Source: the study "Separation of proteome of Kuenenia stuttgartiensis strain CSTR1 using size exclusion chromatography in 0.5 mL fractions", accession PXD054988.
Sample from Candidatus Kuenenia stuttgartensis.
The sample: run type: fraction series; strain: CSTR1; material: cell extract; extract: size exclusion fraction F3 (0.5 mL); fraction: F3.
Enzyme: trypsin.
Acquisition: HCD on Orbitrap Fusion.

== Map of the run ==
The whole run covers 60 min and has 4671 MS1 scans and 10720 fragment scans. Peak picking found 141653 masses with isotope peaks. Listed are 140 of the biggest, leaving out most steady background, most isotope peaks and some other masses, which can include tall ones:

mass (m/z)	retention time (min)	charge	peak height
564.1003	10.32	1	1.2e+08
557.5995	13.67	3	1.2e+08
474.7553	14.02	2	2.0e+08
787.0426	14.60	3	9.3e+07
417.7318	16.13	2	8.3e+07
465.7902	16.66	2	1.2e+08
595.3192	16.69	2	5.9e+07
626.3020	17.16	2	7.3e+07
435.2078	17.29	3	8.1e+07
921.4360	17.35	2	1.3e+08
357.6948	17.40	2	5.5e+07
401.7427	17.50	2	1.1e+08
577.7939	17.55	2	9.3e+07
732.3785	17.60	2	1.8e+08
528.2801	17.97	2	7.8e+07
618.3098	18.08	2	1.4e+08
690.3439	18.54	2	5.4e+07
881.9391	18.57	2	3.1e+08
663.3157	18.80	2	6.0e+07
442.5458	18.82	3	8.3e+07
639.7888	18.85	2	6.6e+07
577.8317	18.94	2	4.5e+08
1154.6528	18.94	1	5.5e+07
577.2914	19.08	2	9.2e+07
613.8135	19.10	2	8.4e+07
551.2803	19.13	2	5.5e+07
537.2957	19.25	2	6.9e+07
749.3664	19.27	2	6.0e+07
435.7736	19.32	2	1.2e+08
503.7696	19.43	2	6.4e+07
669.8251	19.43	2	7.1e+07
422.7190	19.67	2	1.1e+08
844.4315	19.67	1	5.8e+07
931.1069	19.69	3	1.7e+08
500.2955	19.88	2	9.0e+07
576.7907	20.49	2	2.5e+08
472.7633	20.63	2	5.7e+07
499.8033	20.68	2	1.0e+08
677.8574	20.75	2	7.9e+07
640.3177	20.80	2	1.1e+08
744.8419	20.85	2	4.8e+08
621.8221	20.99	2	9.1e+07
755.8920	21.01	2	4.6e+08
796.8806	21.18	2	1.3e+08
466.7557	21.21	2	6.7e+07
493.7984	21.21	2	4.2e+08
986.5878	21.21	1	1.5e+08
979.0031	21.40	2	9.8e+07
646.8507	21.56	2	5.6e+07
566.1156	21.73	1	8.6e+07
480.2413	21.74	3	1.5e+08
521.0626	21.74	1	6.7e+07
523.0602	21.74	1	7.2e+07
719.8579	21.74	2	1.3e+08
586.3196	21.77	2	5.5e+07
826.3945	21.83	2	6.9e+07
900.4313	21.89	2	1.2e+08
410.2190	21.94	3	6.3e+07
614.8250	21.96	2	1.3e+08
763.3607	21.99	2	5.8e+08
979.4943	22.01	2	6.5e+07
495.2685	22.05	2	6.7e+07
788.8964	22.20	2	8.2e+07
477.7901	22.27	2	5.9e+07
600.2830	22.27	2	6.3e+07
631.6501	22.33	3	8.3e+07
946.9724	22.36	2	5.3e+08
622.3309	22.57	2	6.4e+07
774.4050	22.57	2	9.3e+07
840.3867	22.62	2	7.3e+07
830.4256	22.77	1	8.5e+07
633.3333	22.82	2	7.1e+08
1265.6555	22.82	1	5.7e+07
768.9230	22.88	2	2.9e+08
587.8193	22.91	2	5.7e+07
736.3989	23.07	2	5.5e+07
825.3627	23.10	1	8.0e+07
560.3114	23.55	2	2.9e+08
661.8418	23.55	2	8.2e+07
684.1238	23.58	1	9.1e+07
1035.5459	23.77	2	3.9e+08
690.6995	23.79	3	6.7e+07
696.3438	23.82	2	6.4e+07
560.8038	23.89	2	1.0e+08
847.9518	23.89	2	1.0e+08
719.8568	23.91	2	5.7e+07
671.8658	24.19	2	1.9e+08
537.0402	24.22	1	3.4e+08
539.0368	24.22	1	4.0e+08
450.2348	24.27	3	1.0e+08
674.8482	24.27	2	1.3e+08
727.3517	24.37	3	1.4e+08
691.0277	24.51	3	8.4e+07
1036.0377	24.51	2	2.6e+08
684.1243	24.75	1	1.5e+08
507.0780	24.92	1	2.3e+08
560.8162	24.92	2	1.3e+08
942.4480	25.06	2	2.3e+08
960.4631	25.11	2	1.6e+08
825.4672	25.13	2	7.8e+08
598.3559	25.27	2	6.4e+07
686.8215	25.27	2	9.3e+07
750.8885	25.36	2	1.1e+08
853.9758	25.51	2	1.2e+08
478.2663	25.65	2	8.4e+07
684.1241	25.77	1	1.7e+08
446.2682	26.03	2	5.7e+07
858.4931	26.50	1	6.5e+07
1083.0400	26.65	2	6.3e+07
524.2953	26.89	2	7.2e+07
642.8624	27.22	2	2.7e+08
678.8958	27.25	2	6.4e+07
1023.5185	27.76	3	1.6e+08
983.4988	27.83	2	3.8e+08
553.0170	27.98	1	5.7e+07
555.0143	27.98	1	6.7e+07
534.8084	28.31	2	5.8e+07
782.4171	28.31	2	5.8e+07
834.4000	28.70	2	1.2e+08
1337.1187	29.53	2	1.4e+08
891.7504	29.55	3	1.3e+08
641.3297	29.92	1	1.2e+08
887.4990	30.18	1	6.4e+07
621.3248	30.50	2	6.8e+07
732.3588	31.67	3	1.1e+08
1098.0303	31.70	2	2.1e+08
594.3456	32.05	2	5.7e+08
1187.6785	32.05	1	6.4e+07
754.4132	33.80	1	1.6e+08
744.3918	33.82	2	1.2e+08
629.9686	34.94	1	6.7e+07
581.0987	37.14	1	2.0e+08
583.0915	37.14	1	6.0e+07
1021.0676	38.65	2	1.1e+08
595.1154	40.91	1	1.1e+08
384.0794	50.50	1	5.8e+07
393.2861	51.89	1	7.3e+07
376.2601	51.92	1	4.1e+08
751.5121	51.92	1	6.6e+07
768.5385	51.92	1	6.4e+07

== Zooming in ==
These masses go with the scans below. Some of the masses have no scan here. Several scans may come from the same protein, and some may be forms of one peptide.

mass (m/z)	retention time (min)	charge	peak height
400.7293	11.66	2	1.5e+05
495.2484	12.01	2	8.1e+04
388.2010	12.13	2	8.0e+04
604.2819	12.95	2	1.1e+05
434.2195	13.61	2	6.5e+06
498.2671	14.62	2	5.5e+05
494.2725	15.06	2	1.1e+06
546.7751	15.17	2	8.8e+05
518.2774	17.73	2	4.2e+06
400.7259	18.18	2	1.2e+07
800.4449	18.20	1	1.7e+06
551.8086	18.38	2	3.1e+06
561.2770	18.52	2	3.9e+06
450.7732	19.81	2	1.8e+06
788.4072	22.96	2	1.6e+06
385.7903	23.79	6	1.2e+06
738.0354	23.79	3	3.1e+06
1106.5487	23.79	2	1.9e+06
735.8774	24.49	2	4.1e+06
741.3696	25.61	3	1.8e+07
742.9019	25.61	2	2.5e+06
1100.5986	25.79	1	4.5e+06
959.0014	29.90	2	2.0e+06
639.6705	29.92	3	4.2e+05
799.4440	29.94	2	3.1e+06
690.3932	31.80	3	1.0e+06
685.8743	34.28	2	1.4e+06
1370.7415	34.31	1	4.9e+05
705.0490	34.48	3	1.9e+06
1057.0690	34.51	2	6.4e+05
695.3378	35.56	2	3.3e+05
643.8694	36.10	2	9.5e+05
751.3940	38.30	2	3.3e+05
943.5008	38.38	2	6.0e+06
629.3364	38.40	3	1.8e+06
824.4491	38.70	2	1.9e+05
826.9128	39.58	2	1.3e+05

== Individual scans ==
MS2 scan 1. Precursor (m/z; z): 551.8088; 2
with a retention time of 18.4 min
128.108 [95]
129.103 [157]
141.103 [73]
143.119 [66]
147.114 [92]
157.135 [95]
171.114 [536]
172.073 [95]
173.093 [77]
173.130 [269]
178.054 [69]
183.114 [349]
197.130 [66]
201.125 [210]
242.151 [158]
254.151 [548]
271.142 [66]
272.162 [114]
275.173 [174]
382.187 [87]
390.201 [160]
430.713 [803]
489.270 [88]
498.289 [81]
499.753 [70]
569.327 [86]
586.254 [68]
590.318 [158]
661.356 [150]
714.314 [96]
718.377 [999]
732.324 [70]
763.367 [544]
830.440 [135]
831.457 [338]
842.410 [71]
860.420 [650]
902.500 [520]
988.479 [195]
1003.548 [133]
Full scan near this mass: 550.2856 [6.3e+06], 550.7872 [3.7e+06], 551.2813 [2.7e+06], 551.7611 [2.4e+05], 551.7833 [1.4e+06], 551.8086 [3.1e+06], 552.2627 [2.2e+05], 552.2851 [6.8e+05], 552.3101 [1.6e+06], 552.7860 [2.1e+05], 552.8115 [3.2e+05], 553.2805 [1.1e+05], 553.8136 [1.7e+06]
Peak labels: 718.377: y8, 254.151: b3-H2O, 171.114: LG internal, 902.500: y10, 183.114: b2-H2O, 831.457: y9, 173.130: a2, 201.125: b2, 275.173: y3, 390.201: y4, 590.318: y6, 242.151: ALG internal, 129.103: y1-H2O, 661.356: y7, 1003.548: y11, 272.162: b3, 147.114: y1, 489.270: y5, 173.093: TA internal, 143.119: LG-CO internal
ID: VTALGATVDAGK, high, 99%
Source protein: Pseudouridine synthase (rluB, Q1Q1Q0, Kuenenia stuttgartiensis)

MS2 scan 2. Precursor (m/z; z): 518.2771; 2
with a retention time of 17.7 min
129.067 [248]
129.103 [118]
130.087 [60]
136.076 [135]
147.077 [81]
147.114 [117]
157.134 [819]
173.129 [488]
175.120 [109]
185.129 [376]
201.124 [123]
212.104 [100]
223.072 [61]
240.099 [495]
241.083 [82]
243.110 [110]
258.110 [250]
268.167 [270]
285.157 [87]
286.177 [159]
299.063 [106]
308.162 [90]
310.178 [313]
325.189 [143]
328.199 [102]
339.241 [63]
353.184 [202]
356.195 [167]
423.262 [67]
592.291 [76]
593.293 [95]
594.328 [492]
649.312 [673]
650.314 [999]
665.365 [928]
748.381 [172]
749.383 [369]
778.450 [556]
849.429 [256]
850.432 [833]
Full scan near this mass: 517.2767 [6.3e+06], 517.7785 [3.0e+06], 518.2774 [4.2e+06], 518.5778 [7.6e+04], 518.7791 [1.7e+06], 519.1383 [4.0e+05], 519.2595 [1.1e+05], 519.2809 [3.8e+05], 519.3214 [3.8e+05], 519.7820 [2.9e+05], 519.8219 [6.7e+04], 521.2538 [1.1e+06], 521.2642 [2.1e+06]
Peak labels: 665.365: y6, 778.450: y7, 240.099: b2-H2O, 594.328: y5, 310.178: y2, 258.110: b2, 353.184: b3-H2O, 356.195: IAGN internal, 136.076: immonium Y, 129.103: y1-H2O, 147.114: y1, 243.110: AGN internal, 285.157: GNI internal, 241.083: b2-NH3, 423.262: y3, 130.087: y1-NH3
ID: EQIAGNIYK, high, 99%
Source protein: Ribonuclease G (rne, Q1PY04, Kuenenia stuttgartiensis)

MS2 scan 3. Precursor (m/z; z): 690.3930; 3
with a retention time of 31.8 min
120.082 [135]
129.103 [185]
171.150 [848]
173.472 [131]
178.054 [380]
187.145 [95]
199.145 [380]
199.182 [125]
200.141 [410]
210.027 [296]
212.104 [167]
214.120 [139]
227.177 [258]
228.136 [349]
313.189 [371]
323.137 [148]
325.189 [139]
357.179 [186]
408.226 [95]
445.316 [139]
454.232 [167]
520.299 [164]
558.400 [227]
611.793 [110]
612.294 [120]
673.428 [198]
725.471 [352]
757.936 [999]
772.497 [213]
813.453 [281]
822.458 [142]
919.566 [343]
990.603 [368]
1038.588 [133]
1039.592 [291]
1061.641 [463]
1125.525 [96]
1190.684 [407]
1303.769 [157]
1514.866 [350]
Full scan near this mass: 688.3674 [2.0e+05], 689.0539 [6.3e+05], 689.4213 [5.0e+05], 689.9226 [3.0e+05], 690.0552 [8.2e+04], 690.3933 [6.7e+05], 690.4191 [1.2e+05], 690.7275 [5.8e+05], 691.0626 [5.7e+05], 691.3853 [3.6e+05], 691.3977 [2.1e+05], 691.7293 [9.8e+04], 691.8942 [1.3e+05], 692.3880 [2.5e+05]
Peak labels: 757.936: y14++, 171.150: a2, 1061.641: y10, 200.141: NI-CO internal, 1190.684: y11, 199.145: b2, 313.189: b3, 990.603: y9, 1514.866: y14, 228.136: NI internal, 919.566: y8, 813.453: y15-H2O++, 558.400: y5, 772.497: y7, 673.428: y6, 357.179: NIE internal, 129.103: y1-H2O, 454.232: NIEP internal, 212.104: PN internal, 1303.769: y12, 822.458: y15++, 214.120: VN internal, 445.316: y4, 325.189: PNL internal, 120.082: immonium F
ID: VVNIEPNLEAAFVDIGLKK, high, 99%
Source protein: Ribonuclease G (rne, Q1PY04, Kuenenia stuttgartiensis)

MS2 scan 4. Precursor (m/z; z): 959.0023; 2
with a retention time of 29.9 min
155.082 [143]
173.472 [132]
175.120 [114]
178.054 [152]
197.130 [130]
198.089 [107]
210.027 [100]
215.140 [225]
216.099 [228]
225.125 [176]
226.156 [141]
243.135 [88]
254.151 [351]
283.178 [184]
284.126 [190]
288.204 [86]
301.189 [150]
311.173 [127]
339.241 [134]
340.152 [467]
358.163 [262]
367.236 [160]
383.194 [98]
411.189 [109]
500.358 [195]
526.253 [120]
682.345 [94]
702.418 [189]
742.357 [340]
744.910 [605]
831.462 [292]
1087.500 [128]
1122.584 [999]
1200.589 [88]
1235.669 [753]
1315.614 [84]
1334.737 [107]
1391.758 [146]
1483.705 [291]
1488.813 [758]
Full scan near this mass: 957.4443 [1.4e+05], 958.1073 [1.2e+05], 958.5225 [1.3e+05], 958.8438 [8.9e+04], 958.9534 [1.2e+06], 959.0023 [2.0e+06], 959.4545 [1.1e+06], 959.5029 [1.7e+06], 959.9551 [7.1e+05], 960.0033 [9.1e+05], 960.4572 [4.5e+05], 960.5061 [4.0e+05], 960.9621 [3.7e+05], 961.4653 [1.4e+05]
Peak labels: 1122.584: y9, 1488.813: y13, 1235.669: y10, 744.910: y13++, 340.152: b3-H2O, 254.151: PGV internal, 831.462: y7, 358.163: b3, 215.140: a2, 500.358: y4, 284.126: DAP internal, 702.418: y6, 225.125: b2-H2O, 367.236: PGVI internal, 1391.758: y12, 155.082: PG internal, 526.253: b5, 175.120: y1, 411.189: b4-H2O, 1334.737: y11, 682.345: b7, 243.135: b2, 288.204: y2
ID: EIDAPGVIYQESDLVIR, high, 99%
Source protein: Ribonuclease G (rne, Q1PY04, Kuenenia stuttgartiensis)

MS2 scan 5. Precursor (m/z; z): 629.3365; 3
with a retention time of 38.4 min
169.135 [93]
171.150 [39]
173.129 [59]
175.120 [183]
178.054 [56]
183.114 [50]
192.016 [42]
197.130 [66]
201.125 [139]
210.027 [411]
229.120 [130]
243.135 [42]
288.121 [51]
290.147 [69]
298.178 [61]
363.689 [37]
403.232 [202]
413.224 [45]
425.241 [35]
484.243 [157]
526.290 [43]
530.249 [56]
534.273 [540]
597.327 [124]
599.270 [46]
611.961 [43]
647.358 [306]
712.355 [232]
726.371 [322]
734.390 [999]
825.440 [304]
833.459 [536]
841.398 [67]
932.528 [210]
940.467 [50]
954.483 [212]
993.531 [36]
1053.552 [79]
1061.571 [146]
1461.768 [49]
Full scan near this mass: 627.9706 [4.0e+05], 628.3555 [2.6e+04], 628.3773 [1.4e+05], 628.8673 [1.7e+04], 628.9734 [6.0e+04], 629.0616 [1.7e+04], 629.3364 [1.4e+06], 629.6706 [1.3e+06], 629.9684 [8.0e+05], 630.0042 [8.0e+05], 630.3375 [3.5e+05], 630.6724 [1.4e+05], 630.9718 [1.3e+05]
Peak labels: 734.390: y6, 534.273: y4, 833.459: y7, 647.358: y5, 825.440: b8, 712.355: b7, 954.483: b9, 932.528: y8, 403.232: y3, 175.120: y1, 484.243: PVTGE internal, 1061.571: y9, 201.125: a2, 229.120: b2, 597.327: PVTGEI internal, 169.135: PV-CO internal, 1053.552: b10, 290.147: y2, 197.130: PV internal, 298.178: a3, 288.121: TGE internal, 1461.768: y13, 526.290: b5, 243.135: EI internal, 425.241: b4
ID: IDPVTGEIEVVSLMIDR, high, 99%
Source protein: Heptaheme protein (KsCSTR_28150, Q1Q0T8, Kuenenia stuttgartiensis)

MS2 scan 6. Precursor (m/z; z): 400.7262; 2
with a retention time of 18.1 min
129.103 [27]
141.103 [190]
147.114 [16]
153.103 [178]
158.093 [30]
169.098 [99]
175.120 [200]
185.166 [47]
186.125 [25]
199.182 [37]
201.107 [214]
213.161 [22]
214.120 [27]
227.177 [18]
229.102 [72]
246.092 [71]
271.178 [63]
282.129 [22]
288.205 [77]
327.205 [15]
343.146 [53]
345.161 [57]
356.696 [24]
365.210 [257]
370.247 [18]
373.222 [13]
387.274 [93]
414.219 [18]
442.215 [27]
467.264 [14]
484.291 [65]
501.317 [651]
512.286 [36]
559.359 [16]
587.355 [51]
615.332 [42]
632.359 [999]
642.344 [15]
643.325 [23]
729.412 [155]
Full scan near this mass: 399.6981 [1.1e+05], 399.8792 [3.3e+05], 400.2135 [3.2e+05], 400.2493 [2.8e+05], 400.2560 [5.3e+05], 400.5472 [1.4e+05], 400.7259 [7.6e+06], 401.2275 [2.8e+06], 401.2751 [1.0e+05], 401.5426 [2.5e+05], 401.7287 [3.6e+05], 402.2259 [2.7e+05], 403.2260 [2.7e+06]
Peak labels: 632.359: y5, 501.317: y4, 365.210: y6++, 201.107: PM-CO internal, 175.120: y1, 141.103: a2, 729.412: y6, 169.098: b2, 387.274: y3, 288.205: y2, 229.102: PM internal, 246.092: MN internal, 484.291: y4-NH3, 271.178: y2-NH3, 345.161: MNV internal, 343.146: PMN internal, 185.166: VL-CO internal, 615.332: y5-NH3, 158.093: y1-NH3, 214.120: NV internal, 442.215: PMNV internal, 186.125: NV-CO internal, 356.696: y6-NH3++, 282.129: b3-H2O, 213.161: VL internal, 370.247: y3-NH3, 327.205: NVL internal
ID: APMNVLR, high, 99%
Source protein: Heptaheme protein (KsCSTR_28150, Q1Q0T8, Kuenenia stuttgartiensis)

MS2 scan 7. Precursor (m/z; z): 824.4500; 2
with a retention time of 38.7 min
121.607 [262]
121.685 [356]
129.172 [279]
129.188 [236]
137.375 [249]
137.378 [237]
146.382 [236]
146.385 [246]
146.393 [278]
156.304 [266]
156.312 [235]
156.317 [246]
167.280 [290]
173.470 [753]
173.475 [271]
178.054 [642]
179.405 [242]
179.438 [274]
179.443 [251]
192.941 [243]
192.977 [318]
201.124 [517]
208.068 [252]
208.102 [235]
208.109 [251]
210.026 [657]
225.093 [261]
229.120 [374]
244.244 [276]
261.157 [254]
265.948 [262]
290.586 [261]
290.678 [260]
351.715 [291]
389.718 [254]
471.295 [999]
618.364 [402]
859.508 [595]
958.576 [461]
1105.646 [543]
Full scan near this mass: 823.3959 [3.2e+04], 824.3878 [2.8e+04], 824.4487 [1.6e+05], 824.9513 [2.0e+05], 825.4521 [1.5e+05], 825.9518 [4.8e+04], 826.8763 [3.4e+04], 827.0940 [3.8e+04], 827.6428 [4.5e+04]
Peak labels: 471.295: y4, 859.508: y7, 1105.646: y9, 201.124: a2, 958.576: y8, 618.364: y5, 229.120: b2, 261.157: y2
ID: DLAGWFVLQFPINK, high, 98%
Source protein: Cache domain-containing protein (KsCSTR_10660, Q1PYN2, Kuenenia stuttgartiensis)

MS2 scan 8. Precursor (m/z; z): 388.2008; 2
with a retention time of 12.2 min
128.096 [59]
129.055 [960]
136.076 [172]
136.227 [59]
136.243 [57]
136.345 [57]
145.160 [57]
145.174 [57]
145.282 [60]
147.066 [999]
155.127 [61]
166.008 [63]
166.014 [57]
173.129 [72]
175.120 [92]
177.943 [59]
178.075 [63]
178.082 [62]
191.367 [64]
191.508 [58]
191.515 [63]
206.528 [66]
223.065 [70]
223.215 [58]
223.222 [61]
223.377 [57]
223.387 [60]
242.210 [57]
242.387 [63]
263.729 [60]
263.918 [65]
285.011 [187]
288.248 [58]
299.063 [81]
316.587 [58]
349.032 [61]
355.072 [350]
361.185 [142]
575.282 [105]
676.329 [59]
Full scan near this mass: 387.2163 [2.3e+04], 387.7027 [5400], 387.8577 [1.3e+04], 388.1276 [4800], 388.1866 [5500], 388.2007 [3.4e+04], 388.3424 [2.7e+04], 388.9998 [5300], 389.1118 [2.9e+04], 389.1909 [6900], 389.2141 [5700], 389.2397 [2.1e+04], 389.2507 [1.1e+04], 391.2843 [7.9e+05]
Peak labels: 361.185: y3, 575.282: y5, 175.120: y1, 173.129: a2, 676.329: y6
ID: VTVDGER, fairly high, 90%
Source protein: Pseudouridine synthase (rluB, Q1Q1Q0, Kuenenia stuttgartiensis)

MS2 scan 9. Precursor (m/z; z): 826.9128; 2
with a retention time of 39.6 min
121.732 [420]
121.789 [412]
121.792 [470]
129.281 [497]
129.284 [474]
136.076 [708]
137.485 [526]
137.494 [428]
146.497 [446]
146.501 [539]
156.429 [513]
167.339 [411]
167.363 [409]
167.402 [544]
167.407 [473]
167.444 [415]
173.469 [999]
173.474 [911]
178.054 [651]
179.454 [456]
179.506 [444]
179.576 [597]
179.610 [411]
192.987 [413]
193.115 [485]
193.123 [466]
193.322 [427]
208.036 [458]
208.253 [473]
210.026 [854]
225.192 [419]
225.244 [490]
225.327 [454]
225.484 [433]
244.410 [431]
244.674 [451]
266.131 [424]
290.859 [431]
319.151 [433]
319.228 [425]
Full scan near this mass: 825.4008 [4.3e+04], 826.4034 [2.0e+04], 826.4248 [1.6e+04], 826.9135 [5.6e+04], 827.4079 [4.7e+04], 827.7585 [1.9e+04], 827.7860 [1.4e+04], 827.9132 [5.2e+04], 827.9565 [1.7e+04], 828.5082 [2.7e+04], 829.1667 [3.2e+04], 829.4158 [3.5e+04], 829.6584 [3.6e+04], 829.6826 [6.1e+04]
Peak labels: no assignments
ID: none found

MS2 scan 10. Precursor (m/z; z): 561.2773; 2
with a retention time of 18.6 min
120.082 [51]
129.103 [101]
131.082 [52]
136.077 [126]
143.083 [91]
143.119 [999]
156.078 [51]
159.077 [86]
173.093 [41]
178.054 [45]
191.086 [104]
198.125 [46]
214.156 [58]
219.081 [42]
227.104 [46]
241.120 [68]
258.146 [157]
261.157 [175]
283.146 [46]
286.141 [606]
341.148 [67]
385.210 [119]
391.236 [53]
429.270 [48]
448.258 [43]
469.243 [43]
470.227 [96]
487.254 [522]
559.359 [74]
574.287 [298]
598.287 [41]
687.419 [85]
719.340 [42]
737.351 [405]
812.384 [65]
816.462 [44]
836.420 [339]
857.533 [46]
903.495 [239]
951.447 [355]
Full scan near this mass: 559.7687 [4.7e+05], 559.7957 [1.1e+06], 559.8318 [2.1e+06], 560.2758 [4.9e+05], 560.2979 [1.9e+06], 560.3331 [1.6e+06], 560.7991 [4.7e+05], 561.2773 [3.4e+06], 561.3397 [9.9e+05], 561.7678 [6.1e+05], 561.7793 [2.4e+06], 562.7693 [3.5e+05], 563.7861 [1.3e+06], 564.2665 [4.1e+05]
Peak labels: no assignments
ID: no peptide assigned

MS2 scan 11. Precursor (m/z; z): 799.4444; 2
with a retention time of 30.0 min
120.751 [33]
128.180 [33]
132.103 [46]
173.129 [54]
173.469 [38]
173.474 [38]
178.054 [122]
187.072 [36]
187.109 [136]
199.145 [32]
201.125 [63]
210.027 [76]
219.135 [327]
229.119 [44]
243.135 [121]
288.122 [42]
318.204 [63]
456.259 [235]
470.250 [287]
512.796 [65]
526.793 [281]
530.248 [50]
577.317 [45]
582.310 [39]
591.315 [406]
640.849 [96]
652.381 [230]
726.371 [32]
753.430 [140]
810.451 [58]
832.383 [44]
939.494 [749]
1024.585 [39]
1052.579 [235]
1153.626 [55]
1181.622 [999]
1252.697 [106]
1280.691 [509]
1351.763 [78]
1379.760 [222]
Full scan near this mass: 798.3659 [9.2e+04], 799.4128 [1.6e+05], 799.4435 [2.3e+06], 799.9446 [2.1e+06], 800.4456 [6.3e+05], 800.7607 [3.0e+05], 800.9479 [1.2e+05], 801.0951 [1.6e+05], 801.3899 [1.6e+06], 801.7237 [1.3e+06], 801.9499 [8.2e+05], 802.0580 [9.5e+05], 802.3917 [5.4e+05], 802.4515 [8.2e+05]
Peak labels: 1181.622: b11, 939.494: b9, 1280.691: b12, 591.315: b11++, 219.135: y2, 470.250: b9++, 526.793: b10++, 456.259: b4, 1052.579: b10, 652.381: b6, 1379.760: b13, 753.430: b7, 187.109: VS internal, 243.135: EI internal, 1252.697: a12, 640.849: b12++, 1351.763: a13, 201.125: y2-H2O, 318.204: y3, 810.451: b8, 1153.626: a11, 132.103: y1, 229.119: ID internal, 288.122: TGE internal, 1024.585: a10, 582.310: b11-H2O++, 187.072: GE internal, 199.145: VV internal
ID: ARIDPVTGEIEVVSL, high, 99%
Source protein: Heptaheme protein (KsCSTR_28150, Q1Q0T8, Kuenenia stuttgartiensis)

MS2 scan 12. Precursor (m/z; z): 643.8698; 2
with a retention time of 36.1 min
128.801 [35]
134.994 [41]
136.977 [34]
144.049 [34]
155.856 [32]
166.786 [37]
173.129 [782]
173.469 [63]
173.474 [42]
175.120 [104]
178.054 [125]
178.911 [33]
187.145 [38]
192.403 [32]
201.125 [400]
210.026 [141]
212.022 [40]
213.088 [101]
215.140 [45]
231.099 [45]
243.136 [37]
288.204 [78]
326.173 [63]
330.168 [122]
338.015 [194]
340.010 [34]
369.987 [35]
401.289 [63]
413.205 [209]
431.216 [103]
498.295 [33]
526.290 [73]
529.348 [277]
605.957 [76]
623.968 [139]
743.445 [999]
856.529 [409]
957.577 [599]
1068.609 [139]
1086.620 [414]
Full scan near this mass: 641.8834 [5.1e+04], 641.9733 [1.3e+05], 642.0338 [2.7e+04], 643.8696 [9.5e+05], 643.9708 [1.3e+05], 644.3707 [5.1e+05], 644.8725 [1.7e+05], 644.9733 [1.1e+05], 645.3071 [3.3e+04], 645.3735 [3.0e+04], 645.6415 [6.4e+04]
Peak labels: 743.445: y6, 173.129: a2, 957.577: y8, 1086.620: y9, 856.529: y7, 201.125: b2, 529.348: y4, 413.205: b4-H2O, 1068.609: y9-H2O, 330.168: b3, 175.120: y1, 431.216: b4, 213.088: ET-H2O internal, 288.204: y2, 526.290: b5-H2O, 401.289: y3, 231.099: ET internal, 215.140: TI internal, 187.145: TI-CO internal, 243.136: LE internal
ID: SLETIVDQLLR, high, 99%
Source protein: Cache domain-containing protein (KsCSTR_10660, Q1PYN2, Kuenenia stuttgartiensis)

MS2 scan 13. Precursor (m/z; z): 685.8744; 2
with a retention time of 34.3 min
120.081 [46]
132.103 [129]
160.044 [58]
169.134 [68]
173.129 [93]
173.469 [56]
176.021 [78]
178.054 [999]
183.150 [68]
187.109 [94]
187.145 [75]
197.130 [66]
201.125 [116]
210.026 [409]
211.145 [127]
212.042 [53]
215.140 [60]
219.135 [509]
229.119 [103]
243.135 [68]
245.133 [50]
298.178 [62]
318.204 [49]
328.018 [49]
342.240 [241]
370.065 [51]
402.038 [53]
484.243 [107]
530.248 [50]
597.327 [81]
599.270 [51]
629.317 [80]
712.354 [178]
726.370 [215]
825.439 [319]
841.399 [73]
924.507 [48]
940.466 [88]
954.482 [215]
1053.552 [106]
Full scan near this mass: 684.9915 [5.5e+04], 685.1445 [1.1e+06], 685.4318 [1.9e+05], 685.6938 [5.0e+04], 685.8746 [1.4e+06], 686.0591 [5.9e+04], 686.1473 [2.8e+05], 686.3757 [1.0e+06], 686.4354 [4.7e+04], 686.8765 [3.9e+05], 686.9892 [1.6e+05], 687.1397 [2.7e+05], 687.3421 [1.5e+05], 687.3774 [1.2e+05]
Against scan 11, this peptide measures about 227.14 Da lighter. Shared peaks include scan 11's y1, y2 and y3. Shifted by that mass: that scan's b4 to 229.119 (b2 here), b9 to 712.354 (b7 here), b10 to 825.439 (b8 here), b11 to 954.482 (b9 here), b12 to 1053.552 (b10 here).
Peak labels: 219.135: y2, 825.439: b8, 954.482: b9, 712.354: b7, 132.103: y1, 201.125: a2, 484.243: PVTGE internal, 1053.552: b10, 229.119: b2, 597.327: PVTGEI internal, 298.178: a3, 318.204: y3
ID: IDPVTGEIEVVSL, high, 99%
Source protein: Heptaheme protein (KsCSTR_28150, Q1Q0T8, Kuenenia stuttgartiensis)

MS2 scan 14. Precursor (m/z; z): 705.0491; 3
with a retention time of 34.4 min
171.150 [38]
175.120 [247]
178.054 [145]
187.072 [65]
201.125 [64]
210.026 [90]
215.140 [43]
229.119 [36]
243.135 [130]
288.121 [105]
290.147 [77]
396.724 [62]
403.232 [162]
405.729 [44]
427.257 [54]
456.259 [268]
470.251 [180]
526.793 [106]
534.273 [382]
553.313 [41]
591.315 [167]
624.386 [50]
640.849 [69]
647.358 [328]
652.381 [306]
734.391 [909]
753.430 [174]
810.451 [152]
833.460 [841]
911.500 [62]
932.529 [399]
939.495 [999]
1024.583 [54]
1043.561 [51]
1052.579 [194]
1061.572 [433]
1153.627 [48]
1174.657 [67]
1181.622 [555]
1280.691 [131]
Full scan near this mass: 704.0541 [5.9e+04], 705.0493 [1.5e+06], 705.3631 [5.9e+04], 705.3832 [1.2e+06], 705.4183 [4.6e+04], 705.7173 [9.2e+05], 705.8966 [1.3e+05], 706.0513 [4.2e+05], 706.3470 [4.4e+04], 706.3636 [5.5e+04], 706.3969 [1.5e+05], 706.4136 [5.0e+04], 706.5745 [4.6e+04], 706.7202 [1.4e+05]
Relative to scan 5, the neutral mass is about 227.14 Da heavier. Shared peaks include that scan's y2, y3, y4, y5, y6, y7, y8 and y9. Moved by the same mass: that scan's b2 to 456.259 (b4 here), b4 to 652.381 (b6 here), b5 to 753.430 (b7 here), b7 to 939.495 (b9 here), b8 to 1052.579 (b10 here).
Peak labels: 939.495: b9, 734.391: y6, 833.460: y7, 1181.622: b11, 1061.572: y9, 932.529: y8, 534.273: y4, 647.358: y5, 652.381: b6, 456.259: b4, 175.120: y1, 1052.579: b10, 470.251: b9++, 753.430: b7, 591.315: b11++, 403.232: y3, 810.451: b8, 1280.691: b12, 243.135: EI internal, 526.793: b10++, 288.121: TGE internal, 290.147: y2, 640.849: b12++, 1174.657: y10, 187.072: GE internal, 201.125: VT internal, 396.724: b8-H2O++, 911.500: a9, 1024.583: a10, 1043.561: y9-H2O, 624.386: a6, 1153.627: a11, 405.729: b8++, 215.140: EI-CO internal, 553.313: b5, 229.119: ID internal
ID: ARIDPVTGEIEVVSLMIDR, high, 99%
Source protein: Heptaheme protein (KsCSTR_28150, Q1Q0T8, Kuenenia stuttgartiensis)

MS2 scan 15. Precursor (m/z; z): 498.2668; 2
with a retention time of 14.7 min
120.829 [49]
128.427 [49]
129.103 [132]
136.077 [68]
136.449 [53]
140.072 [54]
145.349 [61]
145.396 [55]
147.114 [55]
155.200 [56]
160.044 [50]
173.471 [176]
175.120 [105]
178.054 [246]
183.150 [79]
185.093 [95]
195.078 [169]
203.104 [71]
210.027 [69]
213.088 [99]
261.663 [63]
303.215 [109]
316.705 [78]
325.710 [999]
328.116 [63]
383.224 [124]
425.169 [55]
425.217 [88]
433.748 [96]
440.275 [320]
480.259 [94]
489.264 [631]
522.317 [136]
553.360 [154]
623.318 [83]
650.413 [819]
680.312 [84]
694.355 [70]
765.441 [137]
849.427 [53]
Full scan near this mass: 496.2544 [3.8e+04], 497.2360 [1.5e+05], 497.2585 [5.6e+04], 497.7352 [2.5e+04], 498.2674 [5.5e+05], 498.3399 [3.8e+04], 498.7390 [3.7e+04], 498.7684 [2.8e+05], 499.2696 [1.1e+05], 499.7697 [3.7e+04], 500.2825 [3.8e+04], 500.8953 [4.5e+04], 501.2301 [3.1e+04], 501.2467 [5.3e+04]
Peak labels: 325.710: y5++, 650.413: y5, 489.264: p-H2O++, 440.275: y3, 553.360: y4, 765.441: y6, 129.103: y1-H2O, 383.224: y6++, 303.215: y2, 213.088: b2-H2O, 433.748: y7++, 425.217: b7++, 203.104: a2, 328.116: b3-H2O, 147.114: y1, 425.169: b4-H2O, 849.427: b7
ID: ETDPLHRK, high, 99%
Source protein: Heptaheme protein (KsCSTR_28150, Q1Q0T8, Kuenenia stuttgartiensis)

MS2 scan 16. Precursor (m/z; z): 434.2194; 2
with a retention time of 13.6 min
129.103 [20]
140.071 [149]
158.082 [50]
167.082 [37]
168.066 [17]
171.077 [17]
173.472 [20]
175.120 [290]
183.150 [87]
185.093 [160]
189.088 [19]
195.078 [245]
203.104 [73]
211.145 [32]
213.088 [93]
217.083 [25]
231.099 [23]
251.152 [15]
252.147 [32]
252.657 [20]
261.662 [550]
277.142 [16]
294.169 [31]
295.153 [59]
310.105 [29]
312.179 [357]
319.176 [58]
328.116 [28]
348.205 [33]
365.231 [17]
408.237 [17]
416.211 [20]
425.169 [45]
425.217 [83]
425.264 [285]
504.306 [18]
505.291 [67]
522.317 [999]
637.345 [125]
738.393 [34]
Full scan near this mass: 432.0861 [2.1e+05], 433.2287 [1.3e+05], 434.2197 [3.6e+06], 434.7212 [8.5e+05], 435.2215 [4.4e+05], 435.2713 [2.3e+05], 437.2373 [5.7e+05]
Relative to scan 15, the neutral mass is about 128.09 Da lighter. Shifted by that mass, divided by the ion's charge: that scan's y2 to 175.120 (y1 here), y3 to 312.179 (y2 here), y4 to 425.264 (y3 here), y5 to 522.317 (y4 here), y5++ to 261.662 (y4++ here).
Peak labels: 522.317: y4, 261.662: y4++, 312.179: y2, 175.120: y1, 425.264: y3, 637.345: y5, 213.088: b2-H2O, 183.150: PL-CO internal, 425.217: p-H2O++, 203.104: a2, 505.291: y4-NH3, 295.153: y2-NH3, 319.176: y5++, 425.169: b4-H2O, 738.393: y6, 348.205: PLH internal, 211.145: PL internal, 294.169: y2-H2O, 328.116: b3-H2O, 217.083: TD internal, 231.099: b2, 189.088: TD-CO internal, 504.306: y4-H2O, 408.237: y3-NH3, 251.152: LH internal
ID: ETDPLHR, high, 99%
Source protein: Heptaheme protein (KsCSTR_28150, Q1Q0T8, Kuenenia stuttgartiensis)

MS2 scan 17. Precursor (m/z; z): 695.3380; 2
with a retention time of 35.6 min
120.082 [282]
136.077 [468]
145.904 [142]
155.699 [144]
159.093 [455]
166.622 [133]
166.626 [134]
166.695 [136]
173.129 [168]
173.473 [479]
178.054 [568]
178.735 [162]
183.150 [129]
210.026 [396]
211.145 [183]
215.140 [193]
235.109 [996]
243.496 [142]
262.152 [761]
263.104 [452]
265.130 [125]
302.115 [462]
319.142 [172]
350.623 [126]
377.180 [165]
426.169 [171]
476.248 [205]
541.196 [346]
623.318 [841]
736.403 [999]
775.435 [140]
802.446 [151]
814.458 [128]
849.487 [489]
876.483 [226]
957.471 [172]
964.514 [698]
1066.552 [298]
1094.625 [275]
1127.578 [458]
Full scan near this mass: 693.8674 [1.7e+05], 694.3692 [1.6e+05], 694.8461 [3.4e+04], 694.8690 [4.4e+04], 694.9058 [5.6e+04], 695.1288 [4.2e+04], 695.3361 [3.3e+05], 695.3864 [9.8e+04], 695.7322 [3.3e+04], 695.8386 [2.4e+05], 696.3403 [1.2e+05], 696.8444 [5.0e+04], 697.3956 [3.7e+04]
Peak labels: 736.403: y6, 235.109: a2, 623.318: y5, 262.152: y2, 964.514: y8, 849.487: y7, 136.077: immonium Y, 1127.578: y9, 263.104: b2, 541.196: b4, 120.082: immonium F, 476.248: y4, 426.169: b3, 377.180: y3
ID: DFYDILFVDSR, high, 99%
Source protein: Cache domain-containing protein (KsCSTR_10660, Q1PYN2, Kuenenia stuttgartiensis)

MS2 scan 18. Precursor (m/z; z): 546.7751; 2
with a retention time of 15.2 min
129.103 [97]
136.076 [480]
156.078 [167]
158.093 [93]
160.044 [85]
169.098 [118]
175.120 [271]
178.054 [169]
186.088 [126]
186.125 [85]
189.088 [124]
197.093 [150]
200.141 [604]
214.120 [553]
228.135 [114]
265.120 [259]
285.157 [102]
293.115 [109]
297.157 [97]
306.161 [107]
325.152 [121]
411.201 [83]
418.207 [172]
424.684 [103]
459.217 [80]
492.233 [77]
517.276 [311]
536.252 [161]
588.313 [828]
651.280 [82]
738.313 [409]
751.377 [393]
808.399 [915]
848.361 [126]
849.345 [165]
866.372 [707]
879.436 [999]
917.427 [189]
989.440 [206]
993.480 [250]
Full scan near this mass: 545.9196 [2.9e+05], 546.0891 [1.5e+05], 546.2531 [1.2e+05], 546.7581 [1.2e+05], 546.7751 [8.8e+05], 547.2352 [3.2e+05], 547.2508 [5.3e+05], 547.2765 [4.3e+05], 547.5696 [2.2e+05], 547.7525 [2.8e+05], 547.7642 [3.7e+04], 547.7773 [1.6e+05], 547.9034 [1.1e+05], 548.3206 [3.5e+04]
Peak labels: 879.436: y8, 808.399: y7, 588.313: y5, 200.141: VQ-CO internal, 214.120: b2, 136.076: immonium Y, 751.377: y6, 517.276: y4, 175.120: y1, 993.480: y9, 418.207: y3, 197.093: b2-NH3, 186.088: NA internal, 325.152: b4-NH3, 228.135: VQ internal, 285.157: b3, 158.093: y1-NH3, 186.125: a2
ID: VNAGYAVQDR, high, 99%
Source protein: Cache domain-containing protein (KsCSTR_10660, Q1PYN2, Kuenenia stuttgartiensis)

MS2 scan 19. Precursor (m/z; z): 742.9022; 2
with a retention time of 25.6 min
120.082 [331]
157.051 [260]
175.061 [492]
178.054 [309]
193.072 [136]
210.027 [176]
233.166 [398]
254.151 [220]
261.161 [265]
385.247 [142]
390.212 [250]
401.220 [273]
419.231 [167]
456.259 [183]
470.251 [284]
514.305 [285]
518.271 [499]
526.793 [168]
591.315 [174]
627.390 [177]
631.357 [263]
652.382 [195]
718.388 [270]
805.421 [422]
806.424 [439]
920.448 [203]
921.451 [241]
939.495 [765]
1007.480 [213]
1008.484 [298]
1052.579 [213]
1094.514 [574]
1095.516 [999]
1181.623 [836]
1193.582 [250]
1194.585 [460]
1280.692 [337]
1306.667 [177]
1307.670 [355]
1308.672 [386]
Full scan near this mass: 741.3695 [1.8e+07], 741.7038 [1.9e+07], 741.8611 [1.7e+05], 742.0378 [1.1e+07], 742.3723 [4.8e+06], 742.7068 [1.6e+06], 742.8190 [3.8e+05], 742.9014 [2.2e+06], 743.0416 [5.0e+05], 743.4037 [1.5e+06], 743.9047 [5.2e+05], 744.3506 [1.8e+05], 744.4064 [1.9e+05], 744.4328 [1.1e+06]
Relative to scan 11, the neutral mass is about 113.08 Da lighter. Recurring here: scan 11's b6, b9, b9++, b10, b10++, b11, b11++ and b12.
Peak labels: 1181.623: b11, 939.495: b9, 1280.692: b12, 470.251: b9++, 1052.579: b10, 652.382: b6, 456.259: b4, 591.315: b11++, 526.793: b10++
ID: ARIDPVTGEIEVVS, fairly high, 85%
Source protein: Heptaheme protein (KsCSTR_28150, Q1Q0T8, Kuenenia stuttgartiensis)

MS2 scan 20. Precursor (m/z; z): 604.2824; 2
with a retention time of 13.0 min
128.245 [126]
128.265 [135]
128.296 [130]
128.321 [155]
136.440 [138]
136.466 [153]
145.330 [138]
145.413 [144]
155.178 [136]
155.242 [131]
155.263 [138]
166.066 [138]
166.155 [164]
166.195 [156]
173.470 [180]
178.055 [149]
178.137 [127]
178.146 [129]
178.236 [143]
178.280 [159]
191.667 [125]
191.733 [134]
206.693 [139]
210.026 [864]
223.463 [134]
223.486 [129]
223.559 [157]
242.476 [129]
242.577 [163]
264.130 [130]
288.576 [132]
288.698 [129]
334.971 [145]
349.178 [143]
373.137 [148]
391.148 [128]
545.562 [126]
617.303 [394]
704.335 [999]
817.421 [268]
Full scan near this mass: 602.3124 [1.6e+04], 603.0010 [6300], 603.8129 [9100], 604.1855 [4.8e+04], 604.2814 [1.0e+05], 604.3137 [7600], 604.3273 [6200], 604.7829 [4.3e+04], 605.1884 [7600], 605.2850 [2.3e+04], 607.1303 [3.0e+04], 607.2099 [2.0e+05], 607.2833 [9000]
Peak labels: 704.335: y7, 617.303: y6, 817.421: y8, 373.137: b4-H2O, 391.148: b4
ID: SSDTLSGGEAQR, medium, 65%
Source protein: UvrABC system protein A (uvrA_2, A0A2C9CIN9, Kuenenia stuttgartiensis), if the peptide is right

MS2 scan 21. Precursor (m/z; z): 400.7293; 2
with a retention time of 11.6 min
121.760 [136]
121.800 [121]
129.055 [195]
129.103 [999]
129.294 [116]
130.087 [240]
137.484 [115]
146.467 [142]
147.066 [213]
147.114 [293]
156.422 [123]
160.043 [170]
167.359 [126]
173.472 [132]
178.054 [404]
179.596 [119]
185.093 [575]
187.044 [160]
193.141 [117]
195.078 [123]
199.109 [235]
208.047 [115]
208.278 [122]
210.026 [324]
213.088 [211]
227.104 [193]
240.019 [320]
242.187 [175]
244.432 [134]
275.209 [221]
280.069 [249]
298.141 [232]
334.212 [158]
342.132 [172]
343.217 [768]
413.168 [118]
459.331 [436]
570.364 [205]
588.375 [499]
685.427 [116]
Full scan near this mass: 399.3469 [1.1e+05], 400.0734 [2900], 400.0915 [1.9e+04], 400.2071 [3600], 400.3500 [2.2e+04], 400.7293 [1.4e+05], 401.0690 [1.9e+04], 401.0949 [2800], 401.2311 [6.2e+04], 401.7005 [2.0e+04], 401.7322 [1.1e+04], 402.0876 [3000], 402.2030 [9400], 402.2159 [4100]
Peak labels: 129.103: y1-H2O, 343.217: y6++, 185.093: a2, 588.375: y5, 459.331: y4, 147.114: y1, 130.087: y1-NH3, 199.109: PE-CO internal, 298.141: PEA internal, 275.209: y2, 213.088: b2, 570.364: y5-H2O, 227.104: PE internal, 242.187: LK internal, 342.132: b3, 334.212: y6-H2O++, 195.078: b2-H2O, 413.168: b4, 685.427: y6
ID: DPEALKK, high, 99%
Source protein: Heptaheme protein (KsCSTR_28150, Q1Q0T8, Kuenenia stuttgartiensis)

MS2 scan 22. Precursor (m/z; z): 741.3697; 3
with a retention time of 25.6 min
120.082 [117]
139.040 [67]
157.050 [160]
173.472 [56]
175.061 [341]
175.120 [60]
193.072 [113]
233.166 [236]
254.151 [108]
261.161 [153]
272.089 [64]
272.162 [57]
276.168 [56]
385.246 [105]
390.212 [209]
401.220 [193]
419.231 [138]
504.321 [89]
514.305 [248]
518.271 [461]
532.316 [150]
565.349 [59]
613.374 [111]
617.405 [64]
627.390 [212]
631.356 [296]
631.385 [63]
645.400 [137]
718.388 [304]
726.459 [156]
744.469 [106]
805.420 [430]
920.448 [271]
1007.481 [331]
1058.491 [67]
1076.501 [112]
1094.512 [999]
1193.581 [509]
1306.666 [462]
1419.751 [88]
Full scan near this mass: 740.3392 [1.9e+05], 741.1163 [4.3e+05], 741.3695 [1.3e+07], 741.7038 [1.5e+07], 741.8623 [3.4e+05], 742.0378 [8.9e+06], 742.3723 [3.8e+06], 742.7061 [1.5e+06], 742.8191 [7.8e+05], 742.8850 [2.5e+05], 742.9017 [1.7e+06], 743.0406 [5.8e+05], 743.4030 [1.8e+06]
Peak labels: no assignments
ID: unidentified

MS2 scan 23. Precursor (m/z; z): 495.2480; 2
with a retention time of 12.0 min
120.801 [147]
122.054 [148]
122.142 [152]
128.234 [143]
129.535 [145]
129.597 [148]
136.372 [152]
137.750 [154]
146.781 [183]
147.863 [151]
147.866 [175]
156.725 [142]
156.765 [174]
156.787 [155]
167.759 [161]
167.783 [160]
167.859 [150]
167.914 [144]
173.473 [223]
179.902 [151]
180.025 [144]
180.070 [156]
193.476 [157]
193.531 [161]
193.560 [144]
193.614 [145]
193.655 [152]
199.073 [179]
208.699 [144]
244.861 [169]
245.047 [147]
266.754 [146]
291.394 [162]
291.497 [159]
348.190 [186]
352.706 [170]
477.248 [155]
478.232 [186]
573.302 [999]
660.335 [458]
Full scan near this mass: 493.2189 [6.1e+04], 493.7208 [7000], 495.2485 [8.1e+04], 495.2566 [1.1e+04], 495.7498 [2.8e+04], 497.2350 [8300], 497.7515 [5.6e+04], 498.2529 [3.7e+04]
Peak labels: 573.302: y5, 660.335: y6, 348.190: y3, 199.073: b2-H2O
ID: ESLSPQNSK, low, 55%
Source protein: Cache domain-containing protein (KsCSTR_10660, Q1PYN2, Kuenenia stuttgartiensis), if the peptide is right

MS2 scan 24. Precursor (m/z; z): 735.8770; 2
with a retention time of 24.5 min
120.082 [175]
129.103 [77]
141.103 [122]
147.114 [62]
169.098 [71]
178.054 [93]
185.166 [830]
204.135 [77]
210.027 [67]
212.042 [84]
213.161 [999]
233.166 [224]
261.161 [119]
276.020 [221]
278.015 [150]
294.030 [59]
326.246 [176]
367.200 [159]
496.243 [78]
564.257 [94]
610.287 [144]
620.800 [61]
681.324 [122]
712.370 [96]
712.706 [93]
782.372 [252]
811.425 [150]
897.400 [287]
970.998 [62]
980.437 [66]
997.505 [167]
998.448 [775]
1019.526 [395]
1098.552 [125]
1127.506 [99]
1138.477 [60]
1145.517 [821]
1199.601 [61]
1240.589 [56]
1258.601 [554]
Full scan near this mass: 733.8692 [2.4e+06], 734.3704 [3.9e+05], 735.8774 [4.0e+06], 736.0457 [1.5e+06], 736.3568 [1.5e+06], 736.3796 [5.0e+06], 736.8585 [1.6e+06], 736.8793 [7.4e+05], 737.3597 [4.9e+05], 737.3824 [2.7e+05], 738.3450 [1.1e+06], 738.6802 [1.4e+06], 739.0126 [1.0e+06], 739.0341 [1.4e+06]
Peak labels: 213.161: b2, 185.166: a2, 1145.517: y10, 998.448: y9, 1258.601: y11, 897.400: y8, 782.372: y7, 233.166: IF-CO internal, 326.246: b3, 120.082: immonium F, 367.200: y3, 610.287: y5, 681.324: y6, 261.161: IF internal, 1127.506: y10-H2O, 564.257: y10-H2O++, 496.243: y4, 129.103: y1-H2O, 204.135: y2, 980.437: y9-H2O, 147.114: y1, 620.800: y11-H2O++, 1240.589: y11-H2O
ID: IVIFTDTANEYGK, high, 99%
Source protein: Ribonuclease G (rne, Q1PY04, Kuenenia stuttgartiensis)

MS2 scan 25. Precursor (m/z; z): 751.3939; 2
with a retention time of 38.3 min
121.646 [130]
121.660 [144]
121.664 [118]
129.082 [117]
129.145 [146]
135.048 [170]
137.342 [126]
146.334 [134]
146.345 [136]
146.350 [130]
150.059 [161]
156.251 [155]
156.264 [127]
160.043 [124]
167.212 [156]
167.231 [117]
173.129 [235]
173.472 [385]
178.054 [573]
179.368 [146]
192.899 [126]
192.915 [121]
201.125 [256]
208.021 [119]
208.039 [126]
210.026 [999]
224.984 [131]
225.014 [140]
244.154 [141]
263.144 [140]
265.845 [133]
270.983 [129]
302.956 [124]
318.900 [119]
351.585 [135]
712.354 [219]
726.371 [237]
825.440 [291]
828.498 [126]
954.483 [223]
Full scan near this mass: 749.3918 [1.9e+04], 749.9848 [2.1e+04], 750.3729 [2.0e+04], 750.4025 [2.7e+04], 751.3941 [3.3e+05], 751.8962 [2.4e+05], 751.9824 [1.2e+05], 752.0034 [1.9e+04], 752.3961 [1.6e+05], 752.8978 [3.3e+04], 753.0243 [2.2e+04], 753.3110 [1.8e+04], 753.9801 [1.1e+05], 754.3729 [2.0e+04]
Relative to scan 13, this peptide measures about 131.04 Da heavier. Recurring here: that scan's b7, b8 and b9. Moved by the same mass: that scan's y1 to 263.144 (y2 here).
Peak labels: 825.440: b8, 201.125: a2, 954.483: b9, 712.354: b7, 150.059: y1, 263.144: y2
ID: IDPVTGEIEVVSLM, fairly high, 85%
Source protein: Heptaheme protein (KsCSTR_28150, Q1Q0T8, Kuenenia stuttgartiensis)

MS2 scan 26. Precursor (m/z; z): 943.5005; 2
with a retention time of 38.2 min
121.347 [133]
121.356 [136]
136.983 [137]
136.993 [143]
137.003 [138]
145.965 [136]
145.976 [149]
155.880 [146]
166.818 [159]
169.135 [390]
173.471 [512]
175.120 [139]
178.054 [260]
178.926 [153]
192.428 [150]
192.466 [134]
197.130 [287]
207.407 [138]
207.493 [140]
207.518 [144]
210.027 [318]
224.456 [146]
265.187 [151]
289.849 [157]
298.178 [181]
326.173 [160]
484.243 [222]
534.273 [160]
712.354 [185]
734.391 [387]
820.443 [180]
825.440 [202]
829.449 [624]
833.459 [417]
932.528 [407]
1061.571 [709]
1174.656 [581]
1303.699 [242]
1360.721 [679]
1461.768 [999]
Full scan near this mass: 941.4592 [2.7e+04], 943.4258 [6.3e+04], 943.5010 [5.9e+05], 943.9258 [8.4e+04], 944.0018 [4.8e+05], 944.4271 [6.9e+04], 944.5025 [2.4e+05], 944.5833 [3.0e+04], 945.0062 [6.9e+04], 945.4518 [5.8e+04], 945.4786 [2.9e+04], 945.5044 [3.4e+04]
Same neutral mass as scan 5, at another charge and at about the same time. Recurring here: that scan's b8, y1, y4, y6, y7, y8, y9 and y13.
Peak labels: 1461.768: y13, 1061.571: y9, 1360.721: y12, 829.449: y15++, 1174.656: y10, 833.459: y7, 932.528: y8, 169.135: PV-CO internal, 734.391: y6, 197.130: PV internal, 1303.699: y11, 484.243: PVTGE internal, 825.440: b8, 712.354: b7, 298.178: a3, 820.443: y15-H2O++, 326.173: b3, 534.273: y4, 175.120: y1
ID: IDPVTGEIEVVSLMIDR, high, 99%
Source protein: Heptaheme protein (KsCSTR_28150, Q1Q0T8, Kuenenia stuttgartiensis)

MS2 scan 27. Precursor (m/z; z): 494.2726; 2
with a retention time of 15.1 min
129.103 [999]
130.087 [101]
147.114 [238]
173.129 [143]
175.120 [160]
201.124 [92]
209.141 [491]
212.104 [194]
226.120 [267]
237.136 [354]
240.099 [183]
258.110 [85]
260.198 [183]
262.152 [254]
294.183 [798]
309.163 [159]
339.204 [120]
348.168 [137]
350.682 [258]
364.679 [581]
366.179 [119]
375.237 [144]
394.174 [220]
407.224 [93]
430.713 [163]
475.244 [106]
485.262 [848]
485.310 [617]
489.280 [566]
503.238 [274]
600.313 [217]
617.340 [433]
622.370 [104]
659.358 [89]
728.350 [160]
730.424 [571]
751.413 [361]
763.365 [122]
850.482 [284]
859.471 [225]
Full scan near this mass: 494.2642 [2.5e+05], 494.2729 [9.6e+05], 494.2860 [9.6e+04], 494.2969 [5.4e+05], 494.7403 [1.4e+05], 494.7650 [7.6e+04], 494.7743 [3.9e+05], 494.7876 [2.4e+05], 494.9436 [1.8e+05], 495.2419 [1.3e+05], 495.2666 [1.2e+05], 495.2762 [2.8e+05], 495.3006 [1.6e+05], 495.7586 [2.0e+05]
Peak labels: 129.103: y1-H2O, 485.310: y4, 364.679: b6++, 209.141: a2, 751.413: y6, 237.136: b2, 850.482: y7, 503.238: b4, 226.120: PQ internal, 147.114: y1, 260.198: y2, 728.350: b6, 348.168: b3-H2O, 339.204: PQI internal, 366.179: b3, 475.244: a4, 622.370: y5, 130.087: y1-NH3
ID: HVEHPQIK, high, 99%
Source protein: Heptaheme protein (KsCSTR_28150, Q1Q0T8, Kuenenia stuttgartiensis)
Likely also present: QELQNISR (2+), giving 175.120: y1, 258.110: b2, 262.152: y2, 375.237: y3, 489.280: y4, 617.340: y5, 730.424: y6, 859.471: y7

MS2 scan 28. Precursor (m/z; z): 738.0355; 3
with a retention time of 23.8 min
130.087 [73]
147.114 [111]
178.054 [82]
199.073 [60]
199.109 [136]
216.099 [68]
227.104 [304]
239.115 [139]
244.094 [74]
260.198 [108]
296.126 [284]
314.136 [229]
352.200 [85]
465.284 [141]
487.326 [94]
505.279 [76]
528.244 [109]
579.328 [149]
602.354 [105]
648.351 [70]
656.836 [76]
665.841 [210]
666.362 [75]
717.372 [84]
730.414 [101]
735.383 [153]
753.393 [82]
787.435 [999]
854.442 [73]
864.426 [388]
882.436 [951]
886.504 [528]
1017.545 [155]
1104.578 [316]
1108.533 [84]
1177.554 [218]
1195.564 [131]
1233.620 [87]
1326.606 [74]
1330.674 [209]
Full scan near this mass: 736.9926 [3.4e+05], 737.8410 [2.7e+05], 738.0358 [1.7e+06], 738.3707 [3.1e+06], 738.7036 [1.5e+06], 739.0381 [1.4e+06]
Peak labels: 787.435: y7, 882.436: b8, 886.504: y8, 864.426: b8-H2O, 1104.578: y10, 227.104: EP internal, 296.126: SEP-H2O internal, 314.136: SEP internal, 1177.554: b11-H2O, 665.841: y12++, 1330.674: y12, 1017.545: y9, 735.383: b7-H2O, 579.328: b5, 465.284: b4, 239.115: b2, 199.109: EP-CO internal, 1195.564: b11, 147.114: y1, 260.198: y2, 602.354: y5, 730.414: y6, 487.326: y4, 1233.620: y11, 352.200: b3, 1108.533: b10, 753.393: b7, 656.836: y12-H2O++, 666.362: b6, 1326.606: b12, 244.094: QD internal, 854.442: a8, 130.087: y1-NH3, 648.351: b6-H2O, 216.099: QD-CO internal
ID: HTILNSSEPESMVGQDNIIK, high, 99%
Source protein: Heptaheme protein (KsCSTR_28150, Q1Q0T8, Kuenenia stuttgartiensis)

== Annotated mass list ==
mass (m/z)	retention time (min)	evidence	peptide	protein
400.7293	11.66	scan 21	DPEALKK	Heptaheme protein (Q1Q0T8)
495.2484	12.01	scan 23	ESLSPQNSK (uncertain)	Cache domain-containing protein (Q1PYN2), if the peptide is right
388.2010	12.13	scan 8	VTVDGER	rluB
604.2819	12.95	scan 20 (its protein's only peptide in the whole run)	SSDTLSGGEAQR (uncertain)	UvrABC system protein A (A0A2C9CIN9), if the peptide is right (rests on one peptide)
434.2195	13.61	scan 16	ETDPLHR	Heptaheme protein (Q1Q0T8)
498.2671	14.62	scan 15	ETDPLHRK	Heptaheme protein (Q1Q0T8)
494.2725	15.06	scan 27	HVEHPQIK	Heptaheme protein (Q1Q0T8)
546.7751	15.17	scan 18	VNAGYAVQDR	Cache domain-containing protein (Q1PYN2)
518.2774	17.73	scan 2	EQIAGNIYK	rne
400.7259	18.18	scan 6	APMNVLR	Heptaheme protein (Q1Q0T8)
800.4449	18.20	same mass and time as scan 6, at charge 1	APMNVLR	Heptaheme protein (Q1Q0T8)
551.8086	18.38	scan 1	VTALGATVDAGK	rluB
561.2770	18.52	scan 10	unknown	-
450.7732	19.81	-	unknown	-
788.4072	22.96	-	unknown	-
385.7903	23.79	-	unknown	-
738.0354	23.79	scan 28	HTILNSSEPESMVGQDNIIK	Heptaheme protein (Q1Q0T8)
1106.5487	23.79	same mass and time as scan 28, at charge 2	HTILNSSEPESMVGQDNIIK	Heptaheme protein (Q1Q0T8)
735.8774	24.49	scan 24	IVIFTDTANEYGK	rne
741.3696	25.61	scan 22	unknown	-
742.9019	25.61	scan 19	ARIDPVTGEIEVVS	Heptaheme protein (Q1Q0T8)
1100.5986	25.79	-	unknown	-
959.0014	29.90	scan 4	EIDAPGVIYQESDLVIR	rne
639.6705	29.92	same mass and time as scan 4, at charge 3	EIDAPGVIYQESDLVIR	rne
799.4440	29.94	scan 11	ARIDPVTGEIEVVSL	Heptaheme protein (Q1Q0T8)
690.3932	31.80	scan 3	VVNIEPNLEAAFVDIGLKK	rne
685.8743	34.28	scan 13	IDPVTGEIEVVSL	Heptaheme protein (Q1Q0T8)
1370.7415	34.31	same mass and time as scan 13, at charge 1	IDPVTGEIEVVSL	Heptaheme protein (Q1Q0T8)
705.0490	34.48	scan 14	ARIDPVTGEIEVVSLMIDR	Heptaheme protein (Q1Q0T8)
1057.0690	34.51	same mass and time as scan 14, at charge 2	ARIDPVTGEIEVVSLMIDR	Heptaheme protein (Q1Q0T8)
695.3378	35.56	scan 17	DFYDILFVDSR	Cache domain-containing protein (Q1PYN2)
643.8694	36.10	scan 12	SLETIVDQLLR	Cache domain-containing protein (Q1PYN2)
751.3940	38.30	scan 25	IDPVTGEIEVVSLM	Heptaheme protein (Q1Q0T8)
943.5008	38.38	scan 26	IDPVTGEIEVVSLMIDR	Heptaheme protein (Q1Q0T8)
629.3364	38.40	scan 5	IDPVTGEIEVVSLMIDR	Heptaheme protein (Q1Q0T8)
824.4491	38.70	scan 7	DLAGWFVLQFPINK	Cache domain-containing protein (Q1PYN2)
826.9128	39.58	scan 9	unknown	-

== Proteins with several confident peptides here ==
- Scans 1 and 8: 2 peptides of Pseudouridine synthase (rluB, Q1Q1Q0, Kuenenia stuttgartiensis). These scans cover residues 29-47 of its 260 residues.
- Scans 2, 3, 4 and 24: 4 peptides of Ribonuclease G (rne, Q1PY04, Kuenenia stuttgartiensis). These scans cover residues 42-50, 53-71, 213-229 and 482-494 of its 509 residues.
- Scans 5, 6, 11, 13, 14, 15, 16, 19, 21, 25, 26, 27 and 28: 12 peptides of Heptaheme protein (KsCSTR_28150, Q1Q0T8, Kuenenia stuttgartiensis). These scans cover residues 57-75, 168-182, 227-246, 262-269 and 287-293 of its 347 residues.
- Scans 7, 12, 17 and 18: 4 peptides of Cache domain-containing protein (KsCSTR_10660, Q1PYN2, Kuenenia stuttgartiensis). These scans cover residues 114-124, 188-201, 318-327 and 433-443 of its 507 residues. Scan 23 may belong here too.